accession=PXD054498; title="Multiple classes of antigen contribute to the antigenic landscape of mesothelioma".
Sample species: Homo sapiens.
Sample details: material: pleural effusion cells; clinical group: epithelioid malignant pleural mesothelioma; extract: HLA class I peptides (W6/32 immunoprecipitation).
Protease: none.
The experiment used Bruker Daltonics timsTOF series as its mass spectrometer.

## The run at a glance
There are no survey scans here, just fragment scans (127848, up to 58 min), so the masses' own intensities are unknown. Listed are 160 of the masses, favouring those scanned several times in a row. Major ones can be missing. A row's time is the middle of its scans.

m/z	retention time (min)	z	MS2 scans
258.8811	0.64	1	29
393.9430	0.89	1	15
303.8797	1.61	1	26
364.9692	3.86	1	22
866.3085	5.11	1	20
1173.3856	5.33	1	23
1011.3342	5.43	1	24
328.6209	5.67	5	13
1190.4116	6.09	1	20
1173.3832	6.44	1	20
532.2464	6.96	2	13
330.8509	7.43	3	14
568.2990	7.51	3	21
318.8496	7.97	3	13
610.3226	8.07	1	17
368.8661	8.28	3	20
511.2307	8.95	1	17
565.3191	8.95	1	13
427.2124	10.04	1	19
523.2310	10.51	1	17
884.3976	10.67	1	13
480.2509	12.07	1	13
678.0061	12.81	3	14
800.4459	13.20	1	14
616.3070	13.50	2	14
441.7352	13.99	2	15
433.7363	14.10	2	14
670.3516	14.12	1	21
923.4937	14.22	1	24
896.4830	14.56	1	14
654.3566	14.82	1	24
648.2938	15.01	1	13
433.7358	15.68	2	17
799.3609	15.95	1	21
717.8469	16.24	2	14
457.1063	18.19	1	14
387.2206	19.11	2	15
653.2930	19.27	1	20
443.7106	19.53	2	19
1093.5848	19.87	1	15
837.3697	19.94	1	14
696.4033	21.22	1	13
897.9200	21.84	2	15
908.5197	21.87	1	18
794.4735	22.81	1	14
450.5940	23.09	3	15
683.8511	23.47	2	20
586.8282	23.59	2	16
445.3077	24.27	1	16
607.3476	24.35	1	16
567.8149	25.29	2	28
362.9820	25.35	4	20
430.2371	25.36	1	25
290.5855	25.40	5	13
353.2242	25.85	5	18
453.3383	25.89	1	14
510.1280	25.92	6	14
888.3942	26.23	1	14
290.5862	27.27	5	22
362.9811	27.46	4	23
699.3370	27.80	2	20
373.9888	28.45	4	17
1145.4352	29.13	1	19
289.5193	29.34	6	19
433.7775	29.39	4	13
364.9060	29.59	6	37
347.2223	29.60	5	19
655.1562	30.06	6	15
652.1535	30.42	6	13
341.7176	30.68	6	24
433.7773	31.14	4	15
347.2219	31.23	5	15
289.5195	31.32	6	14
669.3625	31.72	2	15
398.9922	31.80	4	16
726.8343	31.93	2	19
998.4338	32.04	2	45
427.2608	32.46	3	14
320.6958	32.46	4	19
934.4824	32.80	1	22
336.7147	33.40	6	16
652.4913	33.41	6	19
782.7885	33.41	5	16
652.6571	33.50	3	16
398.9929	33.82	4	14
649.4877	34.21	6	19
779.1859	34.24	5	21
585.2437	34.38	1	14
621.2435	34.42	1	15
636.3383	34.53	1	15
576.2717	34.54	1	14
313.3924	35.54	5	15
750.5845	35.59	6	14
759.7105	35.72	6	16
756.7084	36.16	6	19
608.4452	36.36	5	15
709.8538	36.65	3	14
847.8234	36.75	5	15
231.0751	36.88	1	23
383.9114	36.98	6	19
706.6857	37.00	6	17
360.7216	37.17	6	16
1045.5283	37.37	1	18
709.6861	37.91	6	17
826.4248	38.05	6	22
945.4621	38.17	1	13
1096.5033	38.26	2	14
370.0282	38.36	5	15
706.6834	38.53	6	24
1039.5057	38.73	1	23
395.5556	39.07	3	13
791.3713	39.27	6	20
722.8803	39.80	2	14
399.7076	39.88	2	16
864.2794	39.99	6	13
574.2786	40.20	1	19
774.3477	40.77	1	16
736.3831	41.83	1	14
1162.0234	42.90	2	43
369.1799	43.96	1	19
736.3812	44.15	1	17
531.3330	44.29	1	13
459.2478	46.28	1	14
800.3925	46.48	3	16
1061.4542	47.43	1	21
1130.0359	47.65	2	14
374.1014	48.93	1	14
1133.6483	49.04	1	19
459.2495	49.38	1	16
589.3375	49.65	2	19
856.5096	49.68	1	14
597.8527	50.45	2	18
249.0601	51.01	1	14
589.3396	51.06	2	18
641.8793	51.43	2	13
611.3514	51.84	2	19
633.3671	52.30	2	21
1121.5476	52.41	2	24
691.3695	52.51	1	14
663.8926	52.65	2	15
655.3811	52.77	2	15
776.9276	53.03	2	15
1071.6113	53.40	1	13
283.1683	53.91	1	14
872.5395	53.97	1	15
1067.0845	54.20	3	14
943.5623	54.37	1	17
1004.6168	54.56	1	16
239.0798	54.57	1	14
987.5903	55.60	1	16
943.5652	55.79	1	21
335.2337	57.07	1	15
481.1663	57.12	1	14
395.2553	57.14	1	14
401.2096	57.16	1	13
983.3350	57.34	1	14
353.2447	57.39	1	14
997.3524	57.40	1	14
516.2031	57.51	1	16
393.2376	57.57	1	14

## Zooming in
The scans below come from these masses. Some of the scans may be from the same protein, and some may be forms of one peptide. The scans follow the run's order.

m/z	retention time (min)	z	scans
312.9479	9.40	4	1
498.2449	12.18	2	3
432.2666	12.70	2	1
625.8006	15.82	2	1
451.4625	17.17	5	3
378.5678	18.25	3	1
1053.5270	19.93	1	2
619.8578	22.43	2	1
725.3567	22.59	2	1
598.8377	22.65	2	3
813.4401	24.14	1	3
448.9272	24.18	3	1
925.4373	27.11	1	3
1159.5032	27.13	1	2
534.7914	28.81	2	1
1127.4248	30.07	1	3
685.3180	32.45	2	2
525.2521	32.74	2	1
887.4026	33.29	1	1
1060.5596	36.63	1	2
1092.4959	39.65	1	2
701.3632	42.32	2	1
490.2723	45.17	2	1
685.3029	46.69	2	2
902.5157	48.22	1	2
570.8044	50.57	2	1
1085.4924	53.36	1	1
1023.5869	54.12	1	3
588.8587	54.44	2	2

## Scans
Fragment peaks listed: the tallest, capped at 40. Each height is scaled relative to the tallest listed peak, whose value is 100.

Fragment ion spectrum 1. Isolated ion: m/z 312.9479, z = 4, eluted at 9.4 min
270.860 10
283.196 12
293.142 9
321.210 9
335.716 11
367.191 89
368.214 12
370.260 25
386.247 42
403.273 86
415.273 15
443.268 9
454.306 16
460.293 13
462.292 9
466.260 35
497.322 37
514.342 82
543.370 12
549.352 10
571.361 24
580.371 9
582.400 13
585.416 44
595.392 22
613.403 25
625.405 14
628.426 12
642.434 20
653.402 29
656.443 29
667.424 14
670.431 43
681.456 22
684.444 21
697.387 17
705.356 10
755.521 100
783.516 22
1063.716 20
Top hit: RTKKVGIVGKY
Conf.: 99%
Could also be: n/a
Assignments: 293.142 = y2-NH3, 335.716 = b6++, 367.191 = y3, 368.214 = y7++, 386.247 = b3, 466.260 = y4, 497.322 = b4-NH3, 514.342 = b4, 585.416 = a5, 595.392 = b5-H2O, 613.403 = b5, 642.434 = a6, 653.402 = b6-NH3, 670.431 = b6, 755.521 = a7, 783.516 = b7

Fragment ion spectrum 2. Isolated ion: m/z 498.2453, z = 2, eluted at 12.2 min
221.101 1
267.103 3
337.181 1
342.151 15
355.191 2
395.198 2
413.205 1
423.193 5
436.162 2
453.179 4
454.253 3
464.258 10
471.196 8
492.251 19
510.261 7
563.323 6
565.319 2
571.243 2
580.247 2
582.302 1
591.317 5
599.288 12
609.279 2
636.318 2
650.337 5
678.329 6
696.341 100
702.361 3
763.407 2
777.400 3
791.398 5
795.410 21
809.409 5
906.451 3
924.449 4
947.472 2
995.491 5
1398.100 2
Top hit: AEVPKEHW
Conf.: 99%
Could also be: n/a
Assignments: 267.103 = EH internal, 337.181 = PKE-H2O internal, 342.151 = y2, 355.191 = PKE internal, 395.198 = KEH internal, 453.179 = y3-H2O, 471.196 = y3, 492.251 = PKEH internal, 599.288 = y4, 678.329 = y5-H2O, 696.341 = y5, 763.407 = a7, 777.400 = y6-H2O, 791.398 = b7, 795.410 = y6, 924.449 = y7, 995.491 = parent

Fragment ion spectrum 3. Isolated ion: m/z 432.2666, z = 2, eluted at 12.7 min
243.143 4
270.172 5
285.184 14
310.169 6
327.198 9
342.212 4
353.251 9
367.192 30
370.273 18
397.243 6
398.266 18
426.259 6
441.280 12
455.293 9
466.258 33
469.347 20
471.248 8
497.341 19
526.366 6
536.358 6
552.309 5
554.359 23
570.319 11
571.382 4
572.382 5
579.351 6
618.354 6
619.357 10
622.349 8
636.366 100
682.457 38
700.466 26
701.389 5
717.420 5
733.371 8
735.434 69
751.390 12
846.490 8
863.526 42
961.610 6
Against scan 1, the neutral mass is about 385.24 Da lighter. The peaks in common include scan 1's y3 and y4. Moved by the same mass: that scan's b6 to 285.184 (b3 here), b7 to 398.266 (b4 here).
Top hit: KVGIVGKY
Conf.: 99%
Could also be: n/a
Assignments: 285.184 = b3, 310.169 = y2, 327.198 = GIVG internal, 367.192 = y3, 370.273 = a4, 398.266 = b4, 466.258 = y4, 469.347 = a5, 497.341 = b5, 526.366 = a6, 536.358 = b6-H2O, 554.359 = b6, 579.351 = y5, 619.357 = y6-NH3, 636.366 = y6, 682.457 = b7, 735.434 = y7, 863.526 = parent

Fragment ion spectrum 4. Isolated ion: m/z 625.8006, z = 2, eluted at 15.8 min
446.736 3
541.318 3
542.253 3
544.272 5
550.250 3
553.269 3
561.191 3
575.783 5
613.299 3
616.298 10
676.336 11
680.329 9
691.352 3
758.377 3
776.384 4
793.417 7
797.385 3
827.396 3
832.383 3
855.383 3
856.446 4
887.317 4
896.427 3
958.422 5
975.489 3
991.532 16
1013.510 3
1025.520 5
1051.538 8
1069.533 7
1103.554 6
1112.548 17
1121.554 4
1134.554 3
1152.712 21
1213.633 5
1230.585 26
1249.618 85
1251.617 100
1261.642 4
Top hit: EEAQLQDRVY
Conf.: 90%
Could also be: n/a
Assignments: 553.269 = b5-H2O, 680.329 = y5, 776.384 = y6-NH3, 793.417 = y6, 975.489 = y8-NH3, 1051.538 = b9-H2O, 1069.533 = b9, 1103.554 = y9-H2O, 1121.554 = y9

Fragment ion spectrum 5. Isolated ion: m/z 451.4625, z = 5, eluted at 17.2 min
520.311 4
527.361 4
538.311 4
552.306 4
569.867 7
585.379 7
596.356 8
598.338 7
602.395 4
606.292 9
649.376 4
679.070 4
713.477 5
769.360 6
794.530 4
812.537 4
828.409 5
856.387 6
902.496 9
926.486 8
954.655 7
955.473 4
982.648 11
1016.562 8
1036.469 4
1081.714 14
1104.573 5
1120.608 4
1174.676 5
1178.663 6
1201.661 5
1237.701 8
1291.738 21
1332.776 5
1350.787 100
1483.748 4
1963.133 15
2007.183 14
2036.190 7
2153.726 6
Top hit: AKRTKKVGIVGKYGTRYGASL
Conf.: 90%
Could also be: n/a
Assignments: 569.867 = b11++, 585.379 = b5, 679.070 = b19+++, 713.477 = b6, 794.530 = b7-H2O, 812.537 = b7, 954.655 = a9, 982.648 = b9, 1081.714 = b10, 2036.190 = y19-H2O

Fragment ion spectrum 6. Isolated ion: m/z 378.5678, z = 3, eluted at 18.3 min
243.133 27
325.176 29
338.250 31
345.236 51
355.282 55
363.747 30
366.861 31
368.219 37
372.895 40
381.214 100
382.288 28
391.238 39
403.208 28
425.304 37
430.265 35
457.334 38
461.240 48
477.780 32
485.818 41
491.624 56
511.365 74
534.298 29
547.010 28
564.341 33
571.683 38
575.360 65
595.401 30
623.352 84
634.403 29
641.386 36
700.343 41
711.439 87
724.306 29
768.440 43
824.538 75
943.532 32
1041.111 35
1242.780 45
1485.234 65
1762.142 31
Top hit: RLIKELAKY
Conf.: 90%
Could also be: n/a
Assignments: 355.282 = a3, 372.895 = parent-NH3+++, 381.214 = y3, 511.365 = b4, 623.352 = y5, 824.538 = b7

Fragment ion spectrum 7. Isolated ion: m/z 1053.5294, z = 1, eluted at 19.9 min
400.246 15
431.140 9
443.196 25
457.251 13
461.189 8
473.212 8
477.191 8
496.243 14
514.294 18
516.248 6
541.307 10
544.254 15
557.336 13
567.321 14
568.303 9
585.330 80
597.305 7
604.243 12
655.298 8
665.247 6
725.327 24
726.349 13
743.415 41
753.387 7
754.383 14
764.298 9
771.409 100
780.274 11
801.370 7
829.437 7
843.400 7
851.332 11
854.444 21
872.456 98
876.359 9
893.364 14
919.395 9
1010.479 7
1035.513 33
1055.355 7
Top hit: KTVAGGAWTY
Conf.: 99%
Could also be: n/a
Assignments: 514.294 = b6, 557.336 = a7, 567.321 = b7-H2O, 568.303 = b7-NH3, 585.330 = b7, 743.415 = a8, 754.383 = b8-NH3, 771.409 = b8, 854.444 = b9-H2O, 872.456 = b9, 1035.513 = parent-H2O

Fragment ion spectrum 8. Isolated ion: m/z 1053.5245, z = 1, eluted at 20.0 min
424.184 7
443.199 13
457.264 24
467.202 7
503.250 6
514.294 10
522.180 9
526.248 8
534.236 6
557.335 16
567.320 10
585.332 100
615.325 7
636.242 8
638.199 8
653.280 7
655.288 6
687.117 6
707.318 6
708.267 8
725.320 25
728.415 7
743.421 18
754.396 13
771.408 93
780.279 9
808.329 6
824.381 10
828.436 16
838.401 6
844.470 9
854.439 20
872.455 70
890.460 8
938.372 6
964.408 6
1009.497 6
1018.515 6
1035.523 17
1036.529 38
Same precursor as scan 7 and at about the same time. Recurring here: scan 7's b6, b7, b8 and b9.
Top hit: KTVAGGAWTY
Conf.: 99%
Could also be: n/a
Assignments: 514.294 = b6, 557.335 = a7, 567.320 = b7-H2O, 585.332 = b7, 725.320 = y7, 743.421 = a8, 771.408 = b8, 824.381 = y8, 844.470 = a9, 854.439 = b9-H2O, 872.455 = b9, 1035.523 = parent-H2O

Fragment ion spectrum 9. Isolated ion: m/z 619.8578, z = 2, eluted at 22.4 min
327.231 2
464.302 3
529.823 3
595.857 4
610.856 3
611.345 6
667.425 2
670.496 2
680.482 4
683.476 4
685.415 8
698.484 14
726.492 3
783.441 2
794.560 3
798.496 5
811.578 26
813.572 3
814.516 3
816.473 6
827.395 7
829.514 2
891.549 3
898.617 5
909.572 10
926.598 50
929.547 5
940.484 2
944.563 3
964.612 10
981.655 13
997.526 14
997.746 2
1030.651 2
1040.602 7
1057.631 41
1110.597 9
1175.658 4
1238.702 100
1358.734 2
Top hit: KLKKSLIDMY
Conf.: 99%
Could also be: n/a
Assignments: 610.856 = parent-H2O++, 611.345 = parent-NH3++, 670.496 = a6, 680.482 = b6-H2O, 698.484 = b6, 811.578 = b7, 909.572 = b8-NH3, 926.598 = b8, 997.526 = y8, 1040.602 = b9-NH3, 1057.631 = b9, 1110.597 = y9, 1238.702 = parent

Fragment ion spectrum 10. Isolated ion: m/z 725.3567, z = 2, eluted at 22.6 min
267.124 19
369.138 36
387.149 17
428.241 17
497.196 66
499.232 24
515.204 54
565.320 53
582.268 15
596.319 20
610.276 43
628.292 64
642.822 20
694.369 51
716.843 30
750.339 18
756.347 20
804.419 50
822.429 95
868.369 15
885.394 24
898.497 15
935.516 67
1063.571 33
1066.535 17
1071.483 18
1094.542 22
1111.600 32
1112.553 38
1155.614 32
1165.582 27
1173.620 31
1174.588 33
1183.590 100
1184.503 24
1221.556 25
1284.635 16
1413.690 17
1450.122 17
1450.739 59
Top hit: EEQQIQEKVATF
Conf.: 99%
Could also be: n/a
Assignments: 369.138 = b3-H2O, 387.149 = b3, 428.241 = EKVA internal, 497.196 = b4-H2O, 515.204 = b4, 596.319 = y10++, 610.276 = b5-H2O, 628.292 = b5, 642.822 = b11++, 694.369 = y6, 716.843 = parent-NH3++, 756.347 = b6, 804.419 = y7-H2O, 822.429 = y7, 868.369 = b7-NH3, 885.394 = b7, 935.516 = y8, 1063.571 = y9, 1094.542 = b9-H2O, 1112.553 = b9, 1165.582 = b10-H2O, 1173.620 = y10-H2O, 1183.590 = b10, 1284.635 = b11

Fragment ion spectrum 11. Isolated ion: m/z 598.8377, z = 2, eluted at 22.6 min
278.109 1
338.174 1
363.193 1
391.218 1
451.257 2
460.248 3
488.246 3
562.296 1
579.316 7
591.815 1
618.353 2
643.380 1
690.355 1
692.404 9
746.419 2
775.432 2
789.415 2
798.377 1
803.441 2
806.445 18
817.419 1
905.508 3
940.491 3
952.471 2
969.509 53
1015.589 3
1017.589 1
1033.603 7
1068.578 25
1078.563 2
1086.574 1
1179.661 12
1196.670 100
Top hit: KVYNIQIRY
Conf.: 99%
Could also be: n/a
Assignments: 278.109 = YN internal, 338.174 = y2, 391.218 = b3, 451.257 = y3, 488.246 = b4-NH3, 562.296 = y4-NH3, 579.316 = y4, 618.353 = b5, 692.404 = y5, 746.419 = b6, 789.415 = y6-NH3, 806.445 = y6, 952.471 = y7-NH3, 969.509 = y7, 1015.589 = b8, 1068.578 = y8, 1196.670 = parent

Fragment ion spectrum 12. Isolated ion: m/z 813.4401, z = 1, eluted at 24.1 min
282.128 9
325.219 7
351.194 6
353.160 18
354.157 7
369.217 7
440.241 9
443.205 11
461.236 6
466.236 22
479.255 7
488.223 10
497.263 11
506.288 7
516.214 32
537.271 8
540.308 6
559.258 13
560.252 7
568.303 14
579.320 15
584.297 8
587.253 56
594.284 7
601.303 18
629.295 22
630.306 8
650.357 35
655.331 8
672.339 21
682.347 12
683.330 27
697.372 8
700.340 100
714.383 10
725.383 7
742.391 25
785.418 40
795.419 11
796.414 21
Top hit: APALSGANL
Conf.: 99%
Could also be: n/a
Assignments: 440.241 = b5, 443.205 = y5-H2O, 461.236 = y5, 479.255 = b6-H2O, 497.263 = b6, 540.308 = a7, 568.303 = b7, 682.347 = b8, 725.383 = y8-NH3, 742.391 = y8, 795.419 = parent-H2O, 796.414 = parent-NH3

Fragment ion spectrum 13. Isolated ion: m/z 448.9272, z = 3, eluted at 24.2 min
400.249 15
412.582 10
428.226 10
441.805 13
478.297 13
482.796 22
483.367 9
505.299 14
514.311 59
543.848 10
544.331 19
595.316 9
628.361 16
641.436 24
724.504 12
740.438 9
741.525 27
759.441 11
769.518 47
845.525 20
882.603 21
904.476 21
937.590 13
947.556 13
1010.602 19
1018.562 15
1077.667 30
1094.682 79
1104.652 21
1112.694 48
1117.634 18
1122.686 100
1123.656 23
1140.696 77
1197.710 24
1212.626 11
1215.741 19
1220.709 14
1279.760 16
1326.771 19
Top hit: EEIKKLKASLW
Conf.: 99%
Could also be: n/a
Assignments: 400.249 = LKAS internal, 478.297 = y8-H2O++, 483.367 = IKKL internal, 505.299 = b9-H2O++, 514.311 = b9++, 543.848 = y9++, 628.361 = b5, 845.525 = y7, 1010.602 = b9-NH3, 1112.694 = a10, 1122.686 = b10-H2O, 1123.656 = b10-NH3, 1140.696 = b10, 1197.710 = y10-H2O, 1215.741 = y10

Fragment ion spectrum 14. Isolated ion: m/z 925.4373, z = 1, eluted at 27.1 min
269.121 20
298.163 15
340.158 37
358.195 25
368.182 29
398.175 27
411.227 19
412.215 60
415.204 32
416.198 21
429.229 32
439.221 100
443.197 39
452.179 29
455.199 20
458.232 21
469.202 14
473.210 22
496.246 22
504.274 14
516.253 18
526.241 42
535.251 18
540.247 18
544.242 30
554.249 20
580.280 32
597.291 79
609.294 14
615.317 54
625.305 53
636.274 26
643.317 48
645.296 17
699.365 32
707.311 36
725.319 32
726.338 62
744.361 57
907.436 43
Against scan 8, the neutral mass is about 128.09 Da lighter. The peaks in common include that scan's y7. Shifted by that mass: that scan's b8 to 643.317 (b7 here), b9 to 744.361 (b8 here).
Top hit: TVAGGAWTY
Conf.: 99%
Could also be: n/a
Assignments: 368.182 = b5-H2O, 439.221 = b6-H2O, 469.202 = y3, 540.247 = y4, 615.317 = a7, 625.305 = b7-H2O, 636.274 = y6-H2O, 643.317 = b7, 707.311 = y7-H2O, 725.319 = y7, 726.338 = b8-H2O, 744.361 = b8, 907.436 = parent-H2O

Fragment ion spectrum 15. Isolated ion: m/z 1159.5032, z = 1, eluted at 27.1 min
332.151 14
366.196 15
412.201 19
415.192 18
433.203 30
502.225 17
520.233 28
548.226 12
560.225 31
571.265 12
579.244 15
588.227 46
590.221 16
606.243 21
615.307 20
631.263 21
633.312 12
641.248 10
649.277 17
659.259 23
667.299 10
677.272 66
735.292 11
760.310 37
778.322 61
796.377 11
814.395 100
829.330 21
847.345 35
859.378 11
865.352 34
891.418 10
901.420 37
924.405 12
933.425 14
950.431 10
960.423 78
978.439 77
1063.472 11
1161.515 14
Top hit: EESPYATSLY
Conf.: 99%
Could also be: n/a
Assignments: 433.203 = PYAT internal, 520.233 = PYATS internal, 588.227 = b5-H2O, 606.243 = b5, 633.312 = PYATSL internal, 649.277 = a6, 659.259 = b6-H2O, 677.272 = b6, 760.310 = b7-H2O, 778.322 = b7, 796.377 = y7-H2O, 814.395 = y7, 847.345 = b8-H2O, 865.352 = b8, 901.420 = y8, 950.431 = a9, 960.423 = b9-H2O, 978.439 = b9

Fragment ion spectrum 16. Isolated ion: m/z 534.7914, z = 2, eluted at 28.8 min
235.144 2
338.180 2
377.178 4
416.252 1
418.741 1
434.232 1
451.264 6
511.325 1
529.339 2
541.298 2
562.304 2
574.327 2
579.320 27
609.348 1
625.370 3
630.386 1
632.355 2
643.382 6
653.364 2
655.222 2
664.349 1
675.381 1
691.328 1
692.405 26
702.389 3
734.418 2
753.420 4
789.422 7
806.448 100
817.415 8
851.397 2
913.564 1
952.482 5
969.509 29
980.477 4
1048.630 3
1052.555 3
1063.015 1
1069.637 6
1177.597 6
Against scan 11, the neutral mass is about 128.09 Da lighter. Shared peaks include that scan's y2, y3, y4, y5, y6 and y7.
Top hit: VYNIQIRY
Conf.: 99%
Could also be: n/a
Assignments: 235.144 = a2, 338.180 = y2, 377.178 = b3, 451.264 = y3, 511.325 = IQIR internal, 579.320 = y4, 675.381 = y5-NH3, 692.405 = y5, 789.422 = y6-NH3, 806.448 = y6, 952.482 = y7-NH3, 969.509 = y7

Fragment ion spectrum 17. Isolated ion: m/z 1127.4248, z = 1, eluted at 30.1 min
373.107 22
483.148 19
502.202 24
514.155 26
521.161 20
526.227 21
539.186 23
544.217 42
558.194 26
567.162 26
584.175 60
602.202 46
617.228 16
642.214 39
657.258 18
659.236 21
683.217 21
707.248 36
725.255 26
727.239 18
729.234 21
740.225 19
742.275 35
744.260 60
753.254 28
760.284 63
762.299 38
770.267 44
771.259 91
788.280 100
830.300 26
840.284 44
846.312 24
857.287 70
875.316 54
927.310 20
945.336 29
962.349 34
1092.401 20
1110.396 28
Top hit: EEDNGGWSSF
Conf.: 90%
Could also be: n/a
Assignments: 526.227 = y4, 602.202 = b6, 760.284 = a7, 770.267 = b7-H2O, 771.259 = b7-NH3, 788.280 = b7, 875.316 = b8, 962.349 = b9, 1110.396 = parent-NH3

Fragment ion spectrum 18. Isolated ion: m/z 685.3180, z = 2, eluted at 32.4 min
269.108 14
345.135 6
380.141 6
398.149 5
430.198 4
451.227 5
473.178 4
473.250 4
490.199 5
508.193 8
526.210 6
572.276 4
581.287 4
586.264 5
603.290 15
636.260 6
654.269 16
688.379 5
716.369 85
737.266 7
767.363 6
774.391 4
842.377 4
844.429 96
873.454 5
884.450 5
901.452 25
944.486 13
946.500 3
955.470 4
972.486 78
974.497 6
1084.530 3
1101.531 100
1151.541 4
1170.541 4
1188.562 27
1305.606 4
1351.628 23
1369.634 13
Top hit: SMRDLIQGAESY
Conf.: 99%
Could also be: n/a
Assignments: 269.108 = y2, 345.135 = GAES internal, 380.141 = y3-H2O, 398.149 = y3, 451.227 = b8++, 473.178 = b4-NH3, 490.199 = b4, 508.193 = y5-H2O, 526.210 = y5, 586.264 = b5-NH3, 603.290 = b5, 636.260 = y6-H2O, 654.269 = y6, 688.379 = a6, 716.369 = b6, 767.363 = y7, 844.429 = b7, 873.454 = a8, 901.452 = b8, 944.486 = a9, 955.470 = b9-NH3, 972.486 = b9, 1101.531 = b10, 1151.541 = y10, 1170.541 = b11-H2O, 1188.562 = b11, 1369.634 = parent

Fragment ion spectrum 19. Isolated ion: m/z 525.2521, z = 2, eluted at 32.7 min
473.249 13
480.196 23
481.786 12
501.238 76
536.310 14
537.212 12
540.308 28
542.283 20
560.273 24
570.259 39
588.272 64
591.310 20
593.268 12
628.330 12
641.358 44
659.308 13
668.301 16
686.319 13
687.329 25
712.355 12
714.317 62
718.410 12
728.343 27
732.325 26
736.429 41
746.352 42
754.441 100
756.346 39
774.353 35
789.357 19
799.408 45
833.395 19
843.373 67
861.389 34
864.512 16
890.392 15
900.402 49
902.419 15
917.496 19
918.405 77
Top hit: SYLHSWSGL
Conf.: 99%
Could also be: n/a
Assignments: 473.249 = a4, 501.238 = b4, 560.273 = a5, 570.259 = b5-H2O, 588.272 = b5, 668.301 = y6-H2O, 686.319 = y6, 746.352 = a6, 756.346 = b6-H2O, 774.353 = b6, 799.408 = y7, 833.395 = a7, 843.373 = b7-H2O, 861.389 = b7, 900.402 = b8-H2O, 918.405 = b8

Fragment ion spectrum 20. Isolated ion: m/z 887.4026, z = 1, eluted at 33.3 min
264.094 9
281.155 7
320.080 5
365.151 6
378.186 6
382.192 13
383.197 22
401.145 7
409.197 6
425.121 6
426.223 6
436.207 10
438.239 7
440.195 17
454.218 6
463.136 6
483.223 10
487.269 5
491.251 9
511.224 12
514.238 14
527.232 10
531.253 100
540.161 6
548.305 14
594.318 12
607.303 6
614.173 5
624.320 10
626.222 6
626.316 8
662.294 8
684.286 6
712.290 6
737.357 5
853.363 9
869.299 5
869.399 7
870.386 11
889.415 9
Top hit: GPAMPGINM
Conf.: 99%
Could also be: n/a
Assignments: 264.094 = y2, 436.207 = b5-H2O, 454.218 = b5, 511.224 = b6, 514.238 = y5-NH3, 531.253 = y5, 624.320 = b7, 662.294 = y6, 869.399 = parent-H2O, 870.386 = parent-NH3

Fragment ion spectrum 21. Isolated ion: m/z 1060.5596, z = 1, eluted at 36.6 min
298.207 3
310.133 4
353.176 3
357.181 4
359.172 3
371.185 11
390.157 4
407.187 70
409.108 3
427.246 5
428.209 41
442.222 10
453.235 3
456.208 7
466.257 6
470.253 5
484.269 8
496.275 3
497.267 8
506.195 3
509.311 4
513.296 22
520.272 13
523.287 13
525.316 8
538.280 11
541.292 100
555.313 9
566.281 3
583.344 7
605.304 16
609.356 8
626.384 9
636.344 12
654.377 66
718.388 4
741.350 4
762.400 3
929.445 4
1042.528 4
Top hit: AVQELLPQY
Conf.: 99%
Could also be: n/a
Assignments: 310.133 = y2, 353.176 = QEL-H2O internal, 371.185 = QEL internal, 407.187 = y3, 428.209 = b4, 470.253 = VQEL internal, 484.269 = QELL internal, 513.296 = a5, 520.272 = y4, 523.287 = b5-H2O, 541.292 = b5, 626.384 = a6, 654.377 = b6, 762.400 = y6

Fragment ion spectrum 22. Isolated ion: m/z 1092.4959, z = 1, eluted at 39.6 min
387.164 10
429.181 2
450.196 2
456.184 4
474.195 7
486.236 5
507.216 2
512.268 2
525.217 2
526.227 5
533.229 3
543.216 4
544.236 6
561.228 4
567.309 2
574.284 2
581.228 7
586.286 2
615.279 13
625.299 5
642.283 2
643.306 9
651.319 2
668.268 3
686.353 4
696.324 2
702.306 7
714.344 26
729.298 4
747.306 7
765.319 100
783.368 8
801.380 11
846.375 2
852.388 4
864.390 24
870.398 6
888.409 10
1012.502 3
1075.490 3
Top hit: VEVPSMASSW
Conf.: 99%
Could also be: n/a
Assignments: 387.164 = PSMA internal, 450.196 = y4, 474.195 = PSMAS internal, 512.268 = b5, 561.228 = PSMASS internal, 625.299 = b6-H2O, 643.306 = b6, 668.268 = y6, 686.353 = a7, 714.344 = b7, 747.306 = y7-H2O, 765.319 = y7, 783.368 = b8-H2O, 801.380 = b8, 846.375 = y8-H2O, 864.390 = y8, 870.398 = b9-H2O, 888.409 = b9

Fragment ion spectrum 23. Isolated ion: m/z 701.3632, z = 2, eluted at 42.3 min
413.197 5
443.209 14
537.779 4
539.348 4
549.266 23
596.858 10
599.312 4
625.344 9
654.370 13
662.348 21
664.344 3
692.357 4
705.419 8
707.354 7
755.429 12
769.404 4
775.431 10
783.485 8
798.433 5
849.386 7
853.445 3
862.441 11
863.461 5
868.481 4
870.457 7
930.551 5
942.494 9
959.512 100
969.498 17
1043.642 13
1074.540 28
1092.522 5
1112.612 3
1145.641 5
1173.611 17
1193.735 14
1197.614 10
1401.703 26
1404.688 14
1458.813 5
Top hit: VEVDPSLIKDTW
Conf.: 99%
Could also be: n/a
Assignments: 413.197 = DPSL internal, 443.209 = b4, 537.779 = y9++, 539.348 = PSLIK internal, 549.266 = y4, 599.312 = b11++, 654.370 = PSLIKD internal, 662.348 = y5, 692.357 = parent-H2O++, 775.431 = y6, 853.445 = b8, 862.441 = y7, 942.494 = y8-NH3, 959.512 = y8, 1074.540 = y9, 1173.611 = y10, 1197.614 = b11, 1401.703 = parent

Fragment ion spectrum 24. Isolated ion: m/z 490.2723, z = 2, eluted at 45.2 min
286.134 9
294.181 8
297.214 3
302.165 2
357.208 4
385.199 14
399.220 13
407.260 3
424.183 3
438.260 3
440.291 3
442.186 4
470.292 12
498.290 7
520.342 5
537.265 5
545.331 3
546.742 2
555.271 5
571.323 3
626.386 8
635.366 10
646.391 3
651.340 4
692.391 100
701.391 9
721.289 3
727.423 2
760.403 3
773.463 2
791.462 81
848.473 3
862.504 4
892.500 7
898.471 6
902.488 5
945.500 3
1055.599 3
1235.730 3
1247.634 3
Top hit: STVGDLLKF
Conf.: 99%
Could also be: n/a
Assignments: 286.134 = GDL internal, 294.181 = y2, 385.199 = VGDL internal, 399.220 = b8-NH3++, 407.260 = y3, 442.186 = b5-H2O, 470.292 = DLLK internal, 520.342 = y4, 555.271 = b6-H2O, 635.366 = y5, 692.391 = y6, 791.462 = y7, 892.500 = y8

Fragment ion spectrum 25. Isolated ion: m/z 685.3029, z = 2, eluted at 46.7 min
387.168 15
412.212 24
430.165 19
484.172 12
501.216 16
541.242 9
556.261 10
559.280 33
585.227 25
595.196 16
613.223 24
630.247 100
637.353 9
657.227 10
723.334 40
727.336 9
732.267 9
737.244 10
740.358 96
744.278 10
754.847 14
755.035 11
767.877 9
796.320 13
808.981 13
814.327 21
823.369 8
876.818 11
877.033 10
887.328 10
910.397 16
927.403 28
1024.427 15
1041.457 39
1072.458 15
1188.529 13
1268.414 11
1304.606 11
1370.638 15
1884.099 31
Top hit: AEWNEPSINFY
Conf.: 99%
Could also be: n/a
Assignments: 387.168 = b3, 412.212 = PSIN internal, 430.165 = EWN internal, 484.172 = b4-NH3, 501.216 = b4, 556.261 = y4, 559.280 = PSINF internal, 613.223 = b5-NH3, 630.247 = b5, 723.334 = y6-NH3, 740.358 = y6, 796.320 = b7-H2O, 814.327 = b7, 910.397 = b8-NH3, 927.403 = b8, 1024.427 = b9-NH3, 1041.457 = b9, 1188.529 = b10

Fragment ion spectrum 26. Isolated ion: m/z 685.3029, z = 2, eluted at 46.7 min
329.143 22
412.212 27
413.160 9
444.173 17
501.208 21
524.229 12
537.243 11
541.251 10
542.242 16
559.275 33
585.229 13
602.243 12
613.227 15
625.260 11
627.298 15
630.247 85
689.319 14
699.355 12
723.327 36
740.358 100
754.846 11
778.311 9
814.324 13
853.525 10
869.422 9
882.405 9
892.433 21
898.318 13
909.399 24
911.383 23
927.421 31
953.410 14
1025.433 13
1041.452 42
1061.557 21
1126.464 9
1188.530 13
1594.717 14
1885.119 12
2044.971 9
Same precursor as scan 25 and at about the same time. Shared peaks include scan 25's b4, b5, b7, b8, b9, b10 and y6.
Top hit: AEWNEPSINFY
Conf.: 99%
Could also be: n/a
Assignments: 329.143 = y2, 412.212 = PSIN internal, 501.208 = b4, 613.227 = b5-NH3, 630.247 = b5, 723.327 = y6-NH3, 740.358 = y6, 814.324 = b7, 869.422 = y7, 909.399 = b8-H2O, 927.421 = b8, 1041.452 = b9, 1188.530 = b10

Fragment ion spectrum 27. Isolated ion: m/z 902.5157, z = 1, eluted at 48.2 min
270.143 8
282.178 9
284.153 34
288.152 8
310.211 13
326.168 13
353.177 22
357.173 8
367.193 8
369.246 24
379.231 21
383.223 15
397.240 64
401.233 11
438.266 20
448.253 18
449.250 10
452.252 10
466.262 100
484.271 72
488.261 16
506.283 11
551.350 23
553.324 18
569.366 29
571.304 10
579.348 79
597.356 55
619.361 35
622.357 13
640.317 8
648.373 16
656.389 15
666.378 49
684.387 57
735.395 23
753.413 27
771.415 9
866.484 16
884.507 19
Top hit: SPVLSLSSL
Conf.: 99%
Could also be: n/a
Assignments: 284.153 = b3, 288.152 = y3-H2O, 310.211 = PVL internal, 369.246 = a4, 379.231 = b4-H2O, 397.240 = b4, 401.233 = y4-H2O, 466.262 = b5-H2O, 484.271 = b5, 488.261 = y5-H2O, 506.283 = y5, 569.366 = a6, 579.348 = b6-H2O, 597.356 = b6, 619.361 = y6, 656.389 = a7, 666.378 = b7-H2O, 684.387 = b7, 753.413 = b8-H2O, 771.415 = b8, 884.507 = parent-H2O

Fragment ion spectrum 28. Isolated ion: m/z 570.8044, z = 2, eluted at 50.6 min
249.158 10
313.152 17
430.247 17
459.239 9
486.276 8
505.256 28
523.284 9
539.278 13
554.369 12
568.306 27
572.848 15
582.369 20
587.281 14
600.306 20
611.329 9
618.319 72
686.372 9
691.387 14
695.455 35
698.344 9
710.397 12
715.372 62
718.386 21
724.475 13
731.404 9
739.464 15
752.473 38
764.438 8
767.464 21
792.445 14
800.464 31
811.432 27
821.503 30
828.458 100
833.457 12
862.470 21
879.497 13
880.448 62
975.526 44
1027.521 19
Top hit: LFKNDPLFF
Conf.: 99%
Could also be: n/a
Assignments: 313.152 = y2, 486.276 = b4-NH3, 505.256 = y8-H2O++, 523.284 = y4, 600.306 = b5-H2O, 618.319 = b5, 698.344 = b6-NH3, 715.372 = b6, 800.464 = a7, 811.432 = b7-NH3, 828.458 = b7, 880.448 = y7, 975.526 = b8, 1027.521 = y8

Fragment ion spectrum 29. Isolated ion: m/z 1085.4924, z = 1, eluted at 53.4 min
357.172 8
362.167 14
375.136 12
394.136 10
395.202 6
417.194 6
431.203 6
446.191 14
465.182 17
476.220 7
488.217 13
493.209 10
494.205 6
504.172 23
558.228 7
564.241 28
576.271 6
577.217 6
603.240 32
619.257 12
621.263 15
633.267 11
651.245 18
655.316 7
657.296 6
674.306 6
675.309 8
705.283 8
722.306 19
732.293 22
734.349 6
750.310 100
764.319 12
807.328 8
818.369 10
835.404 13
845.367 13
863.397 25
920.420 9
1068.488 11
Top hit: VFDMAGEIGF
Conf.: 99%
Could also be: n/a
Assignments: 357.172 = GEIG internal, 362.167 = b3, 375.136 = DMAG internal, 394.136 = FDM internal, 465.182 = FDMA internal, 493.209 = b4, 494.205 = b4 iso1, 564.241 = b5, 603.240 = b6-H2O, 621.263 = b6, 722.306 = a7, 732.293 = b7-H2O, 750.310 = b7, 835.404 = a8, 845.367 = b8-H2O, 863.397 = b8, 920.420 = b9, 1068.488 = parent-NH3

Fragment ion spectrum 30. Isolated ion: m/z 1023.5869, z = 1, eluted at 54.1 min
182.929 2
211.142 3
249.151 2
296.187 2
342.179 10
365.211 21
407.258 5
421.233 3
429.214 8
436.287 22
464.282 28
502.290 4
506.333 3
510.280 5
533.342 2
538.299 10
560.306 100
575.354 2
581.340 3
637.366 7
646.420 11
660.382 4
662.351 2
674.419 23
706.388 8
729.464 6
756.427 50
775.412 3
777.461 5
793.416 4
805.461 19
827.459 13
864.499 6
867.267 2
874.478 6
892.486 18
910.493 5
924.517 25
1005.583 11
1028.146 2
Top hit: VPAPVPLMSL
Conf.: 99%
Could also be: n/a
Assignments: 211.142 = PL internal, 342.179 = PLM internal, 365.211 = b4, 407.258 = PVPL internal, 429.214 = PLMS internal, 436.287 = a5, 464.282 = b5, 538.299 = PVPLM internal, 560.306 = y5, 575.354 = PAPVPL internal, 646.420 = a7, 674.419 = b7, 756.427 = y7, 777.461 = a8, 805.461 = b8, 827.459 = y8, 864.499 = a9, 874.478 = b9-H2O, 892.486 = b9, 924.517 = y9, 1005.583 = parent-H2O

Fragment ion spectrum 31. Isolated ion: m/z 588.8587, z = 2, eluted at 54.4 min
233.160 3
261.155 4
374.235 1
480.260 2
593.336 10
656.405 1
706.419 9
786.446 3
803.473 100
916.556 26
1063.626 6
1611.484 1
Top hit: IFLPILRTGF
Conf.: 99%
Could also be: n/a
Assignments: 233.160 = a2, 261.155 = b2, 374.235 = b3, 480.260 = y4, 593.336 = y5, 706.419 = y6, 786.446 = y7-NH3, 803.473 = y7, 916.556 = y8, 1063.626 = y9

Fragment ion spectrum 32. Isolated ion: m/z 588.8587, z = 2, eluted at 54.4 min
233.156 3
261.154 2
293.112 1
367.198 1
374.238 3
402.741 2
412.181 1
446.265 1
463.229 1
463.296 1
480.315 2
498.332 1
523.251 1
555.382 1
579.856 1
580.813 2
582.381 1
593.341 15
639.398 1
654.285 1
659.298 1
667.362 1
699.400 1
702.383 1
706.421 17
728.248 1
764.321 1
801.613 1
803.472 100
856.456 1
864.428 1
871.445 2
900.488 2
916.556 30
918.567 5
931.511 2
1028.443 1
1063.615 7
Same precursor as scan 31 and at about the same time. Recurring here: scan 31's b2, b3, y5, y6, y7, y8 and y9.
Top hit: IFLPILRTGF
Conf.: 99%
Could also be: n/a
Assignments: 233.156 = a2, 261.154 = b2, 374.238 = b3, 463.229 = y4-NH3, 579.856 = parent-H2O++, 593.341 = y5, 706.421 = y6, 803.472 = y7, 916.556 = y8, 1063.615 = y9

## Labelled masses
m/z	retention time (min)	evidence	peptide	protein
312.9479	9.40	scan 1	RTKKVGIVGKY	RPL37A
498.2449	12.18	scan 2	AEVPKEHW	SAT1
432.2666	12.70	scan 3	KVGIVGKY	RPL37A
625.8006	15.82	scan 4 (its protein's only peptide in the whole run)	EEAQLQDRVY	TMCO6 (rests on one peptide)
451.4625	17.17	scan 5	AKRTKKVGIVGKYGTRYGASL	RPL37A
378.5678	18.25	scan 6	RLIKELAKY	SAT1
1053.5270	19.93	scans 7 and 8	KTVAGGAWTY	RPL37A
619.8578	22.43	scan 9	KLKKSLIDMY	OPA1
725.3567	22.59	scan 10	EEQQIQEKVATF	SRRM2
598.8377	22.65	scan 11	KVYNIQIRY	LCP2
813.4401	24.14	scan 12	APALSGANL	SRRM2
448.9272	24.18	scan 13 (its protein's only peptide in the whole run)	EEIKKLKASLW	RICTOR (rests on one peptide)
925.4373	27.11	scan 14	TVAGGAWTY	RPL37A
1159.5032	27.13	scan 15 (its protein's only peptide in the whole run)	EESPYATSLY	LYSMD2 (rests on one peptide)
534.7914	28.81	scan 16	VYNIQIRY	LCP2
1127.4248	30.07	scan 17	EEDNGGWSSF	LCP2
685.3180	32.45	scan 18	SMRDLIQGAESY	GCC2
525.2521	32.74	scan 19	SYLHSWSGL	GCC2
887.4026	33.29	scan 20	GPAMPGINM	SSBP3
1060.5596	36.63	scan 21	AVQELLPQY	MCM7
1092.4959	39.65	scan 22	VEVPSMASSW	SRRM2
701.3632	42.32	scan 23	VEVDPSLIKDTW	OPA1
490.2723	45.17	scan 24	STVGDLLKF	LACTB
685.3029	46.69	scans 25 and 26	AEWNEPSINFY	SAT1
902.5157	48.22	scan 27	SPVLSLSSL	TAPBP
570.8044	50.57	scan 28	LFKNDPLFF	LACTB
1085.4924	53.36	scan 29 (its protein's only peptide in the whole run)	VFDMAGEIGF	AZIN1 (rests on one peptide)
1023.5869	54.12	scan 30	VPAPVPLMSL	SRRM2
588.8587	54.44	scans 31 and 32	IFLPILRTGF	MCM7

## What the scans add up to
- Scans 1, 3, 5, 7, 8 and 14: 5 peptides of Large ribosomal subunit protein eL43 (RPL37A, P61513). These scans cover residues 2-22 and 62-71 of its 92 residues.
- Scans 2, 6, 25 and 26: 3 peptides of Diamine acetyltransferase 1 (SAT1, P21673). These scans cover residues 19-27, 57-64 and 130-140 of its 171 residues.
- Scans 9 and 23: 2 peptides of Dynamin-like GTPase OPA1, mitochondrial (OPA1, O60313). These scans cover residues 259-268 and 826-837 of its 960 residues.
- Scans 10, 12, 22 and 30: 4 peptides of Serine/arginine repetitive matrix protein 2 (SRRM2, Q9UQ35). These scans cover residues 83-94, 1296-1305, 2211-2220 and 2372-2380 of its 2752 residues.
- Scans 11, 16 and 17: 3 peptides of Lymphocyte cytosolic protein 2 (LCP2, Q13094). These scans cover residues 99-108 and 468-476 of its 533 residues.
- Scans 18 and 19: 2 peptides of GRIP and coiled-coil domain-containing protein 2 (GCC2, Q8IWJ2). These scans cover residues 1008-1019 and 1675-1683 of its 1684 residues.
- Scans 21, 31 and 32: 2 peptides of DNA replication licensing factor MCM7 (MCM7, P33993). These scans cover residues 80-88 and 276-285 of its 719 residues.
- Scans 24 and 28: 2 peptides of Serine beta-lactamase-like protein LACTB, mitochondrial (LACTB, P83111). These scans cover residues 307-315 and 402-410 of its 547 residues.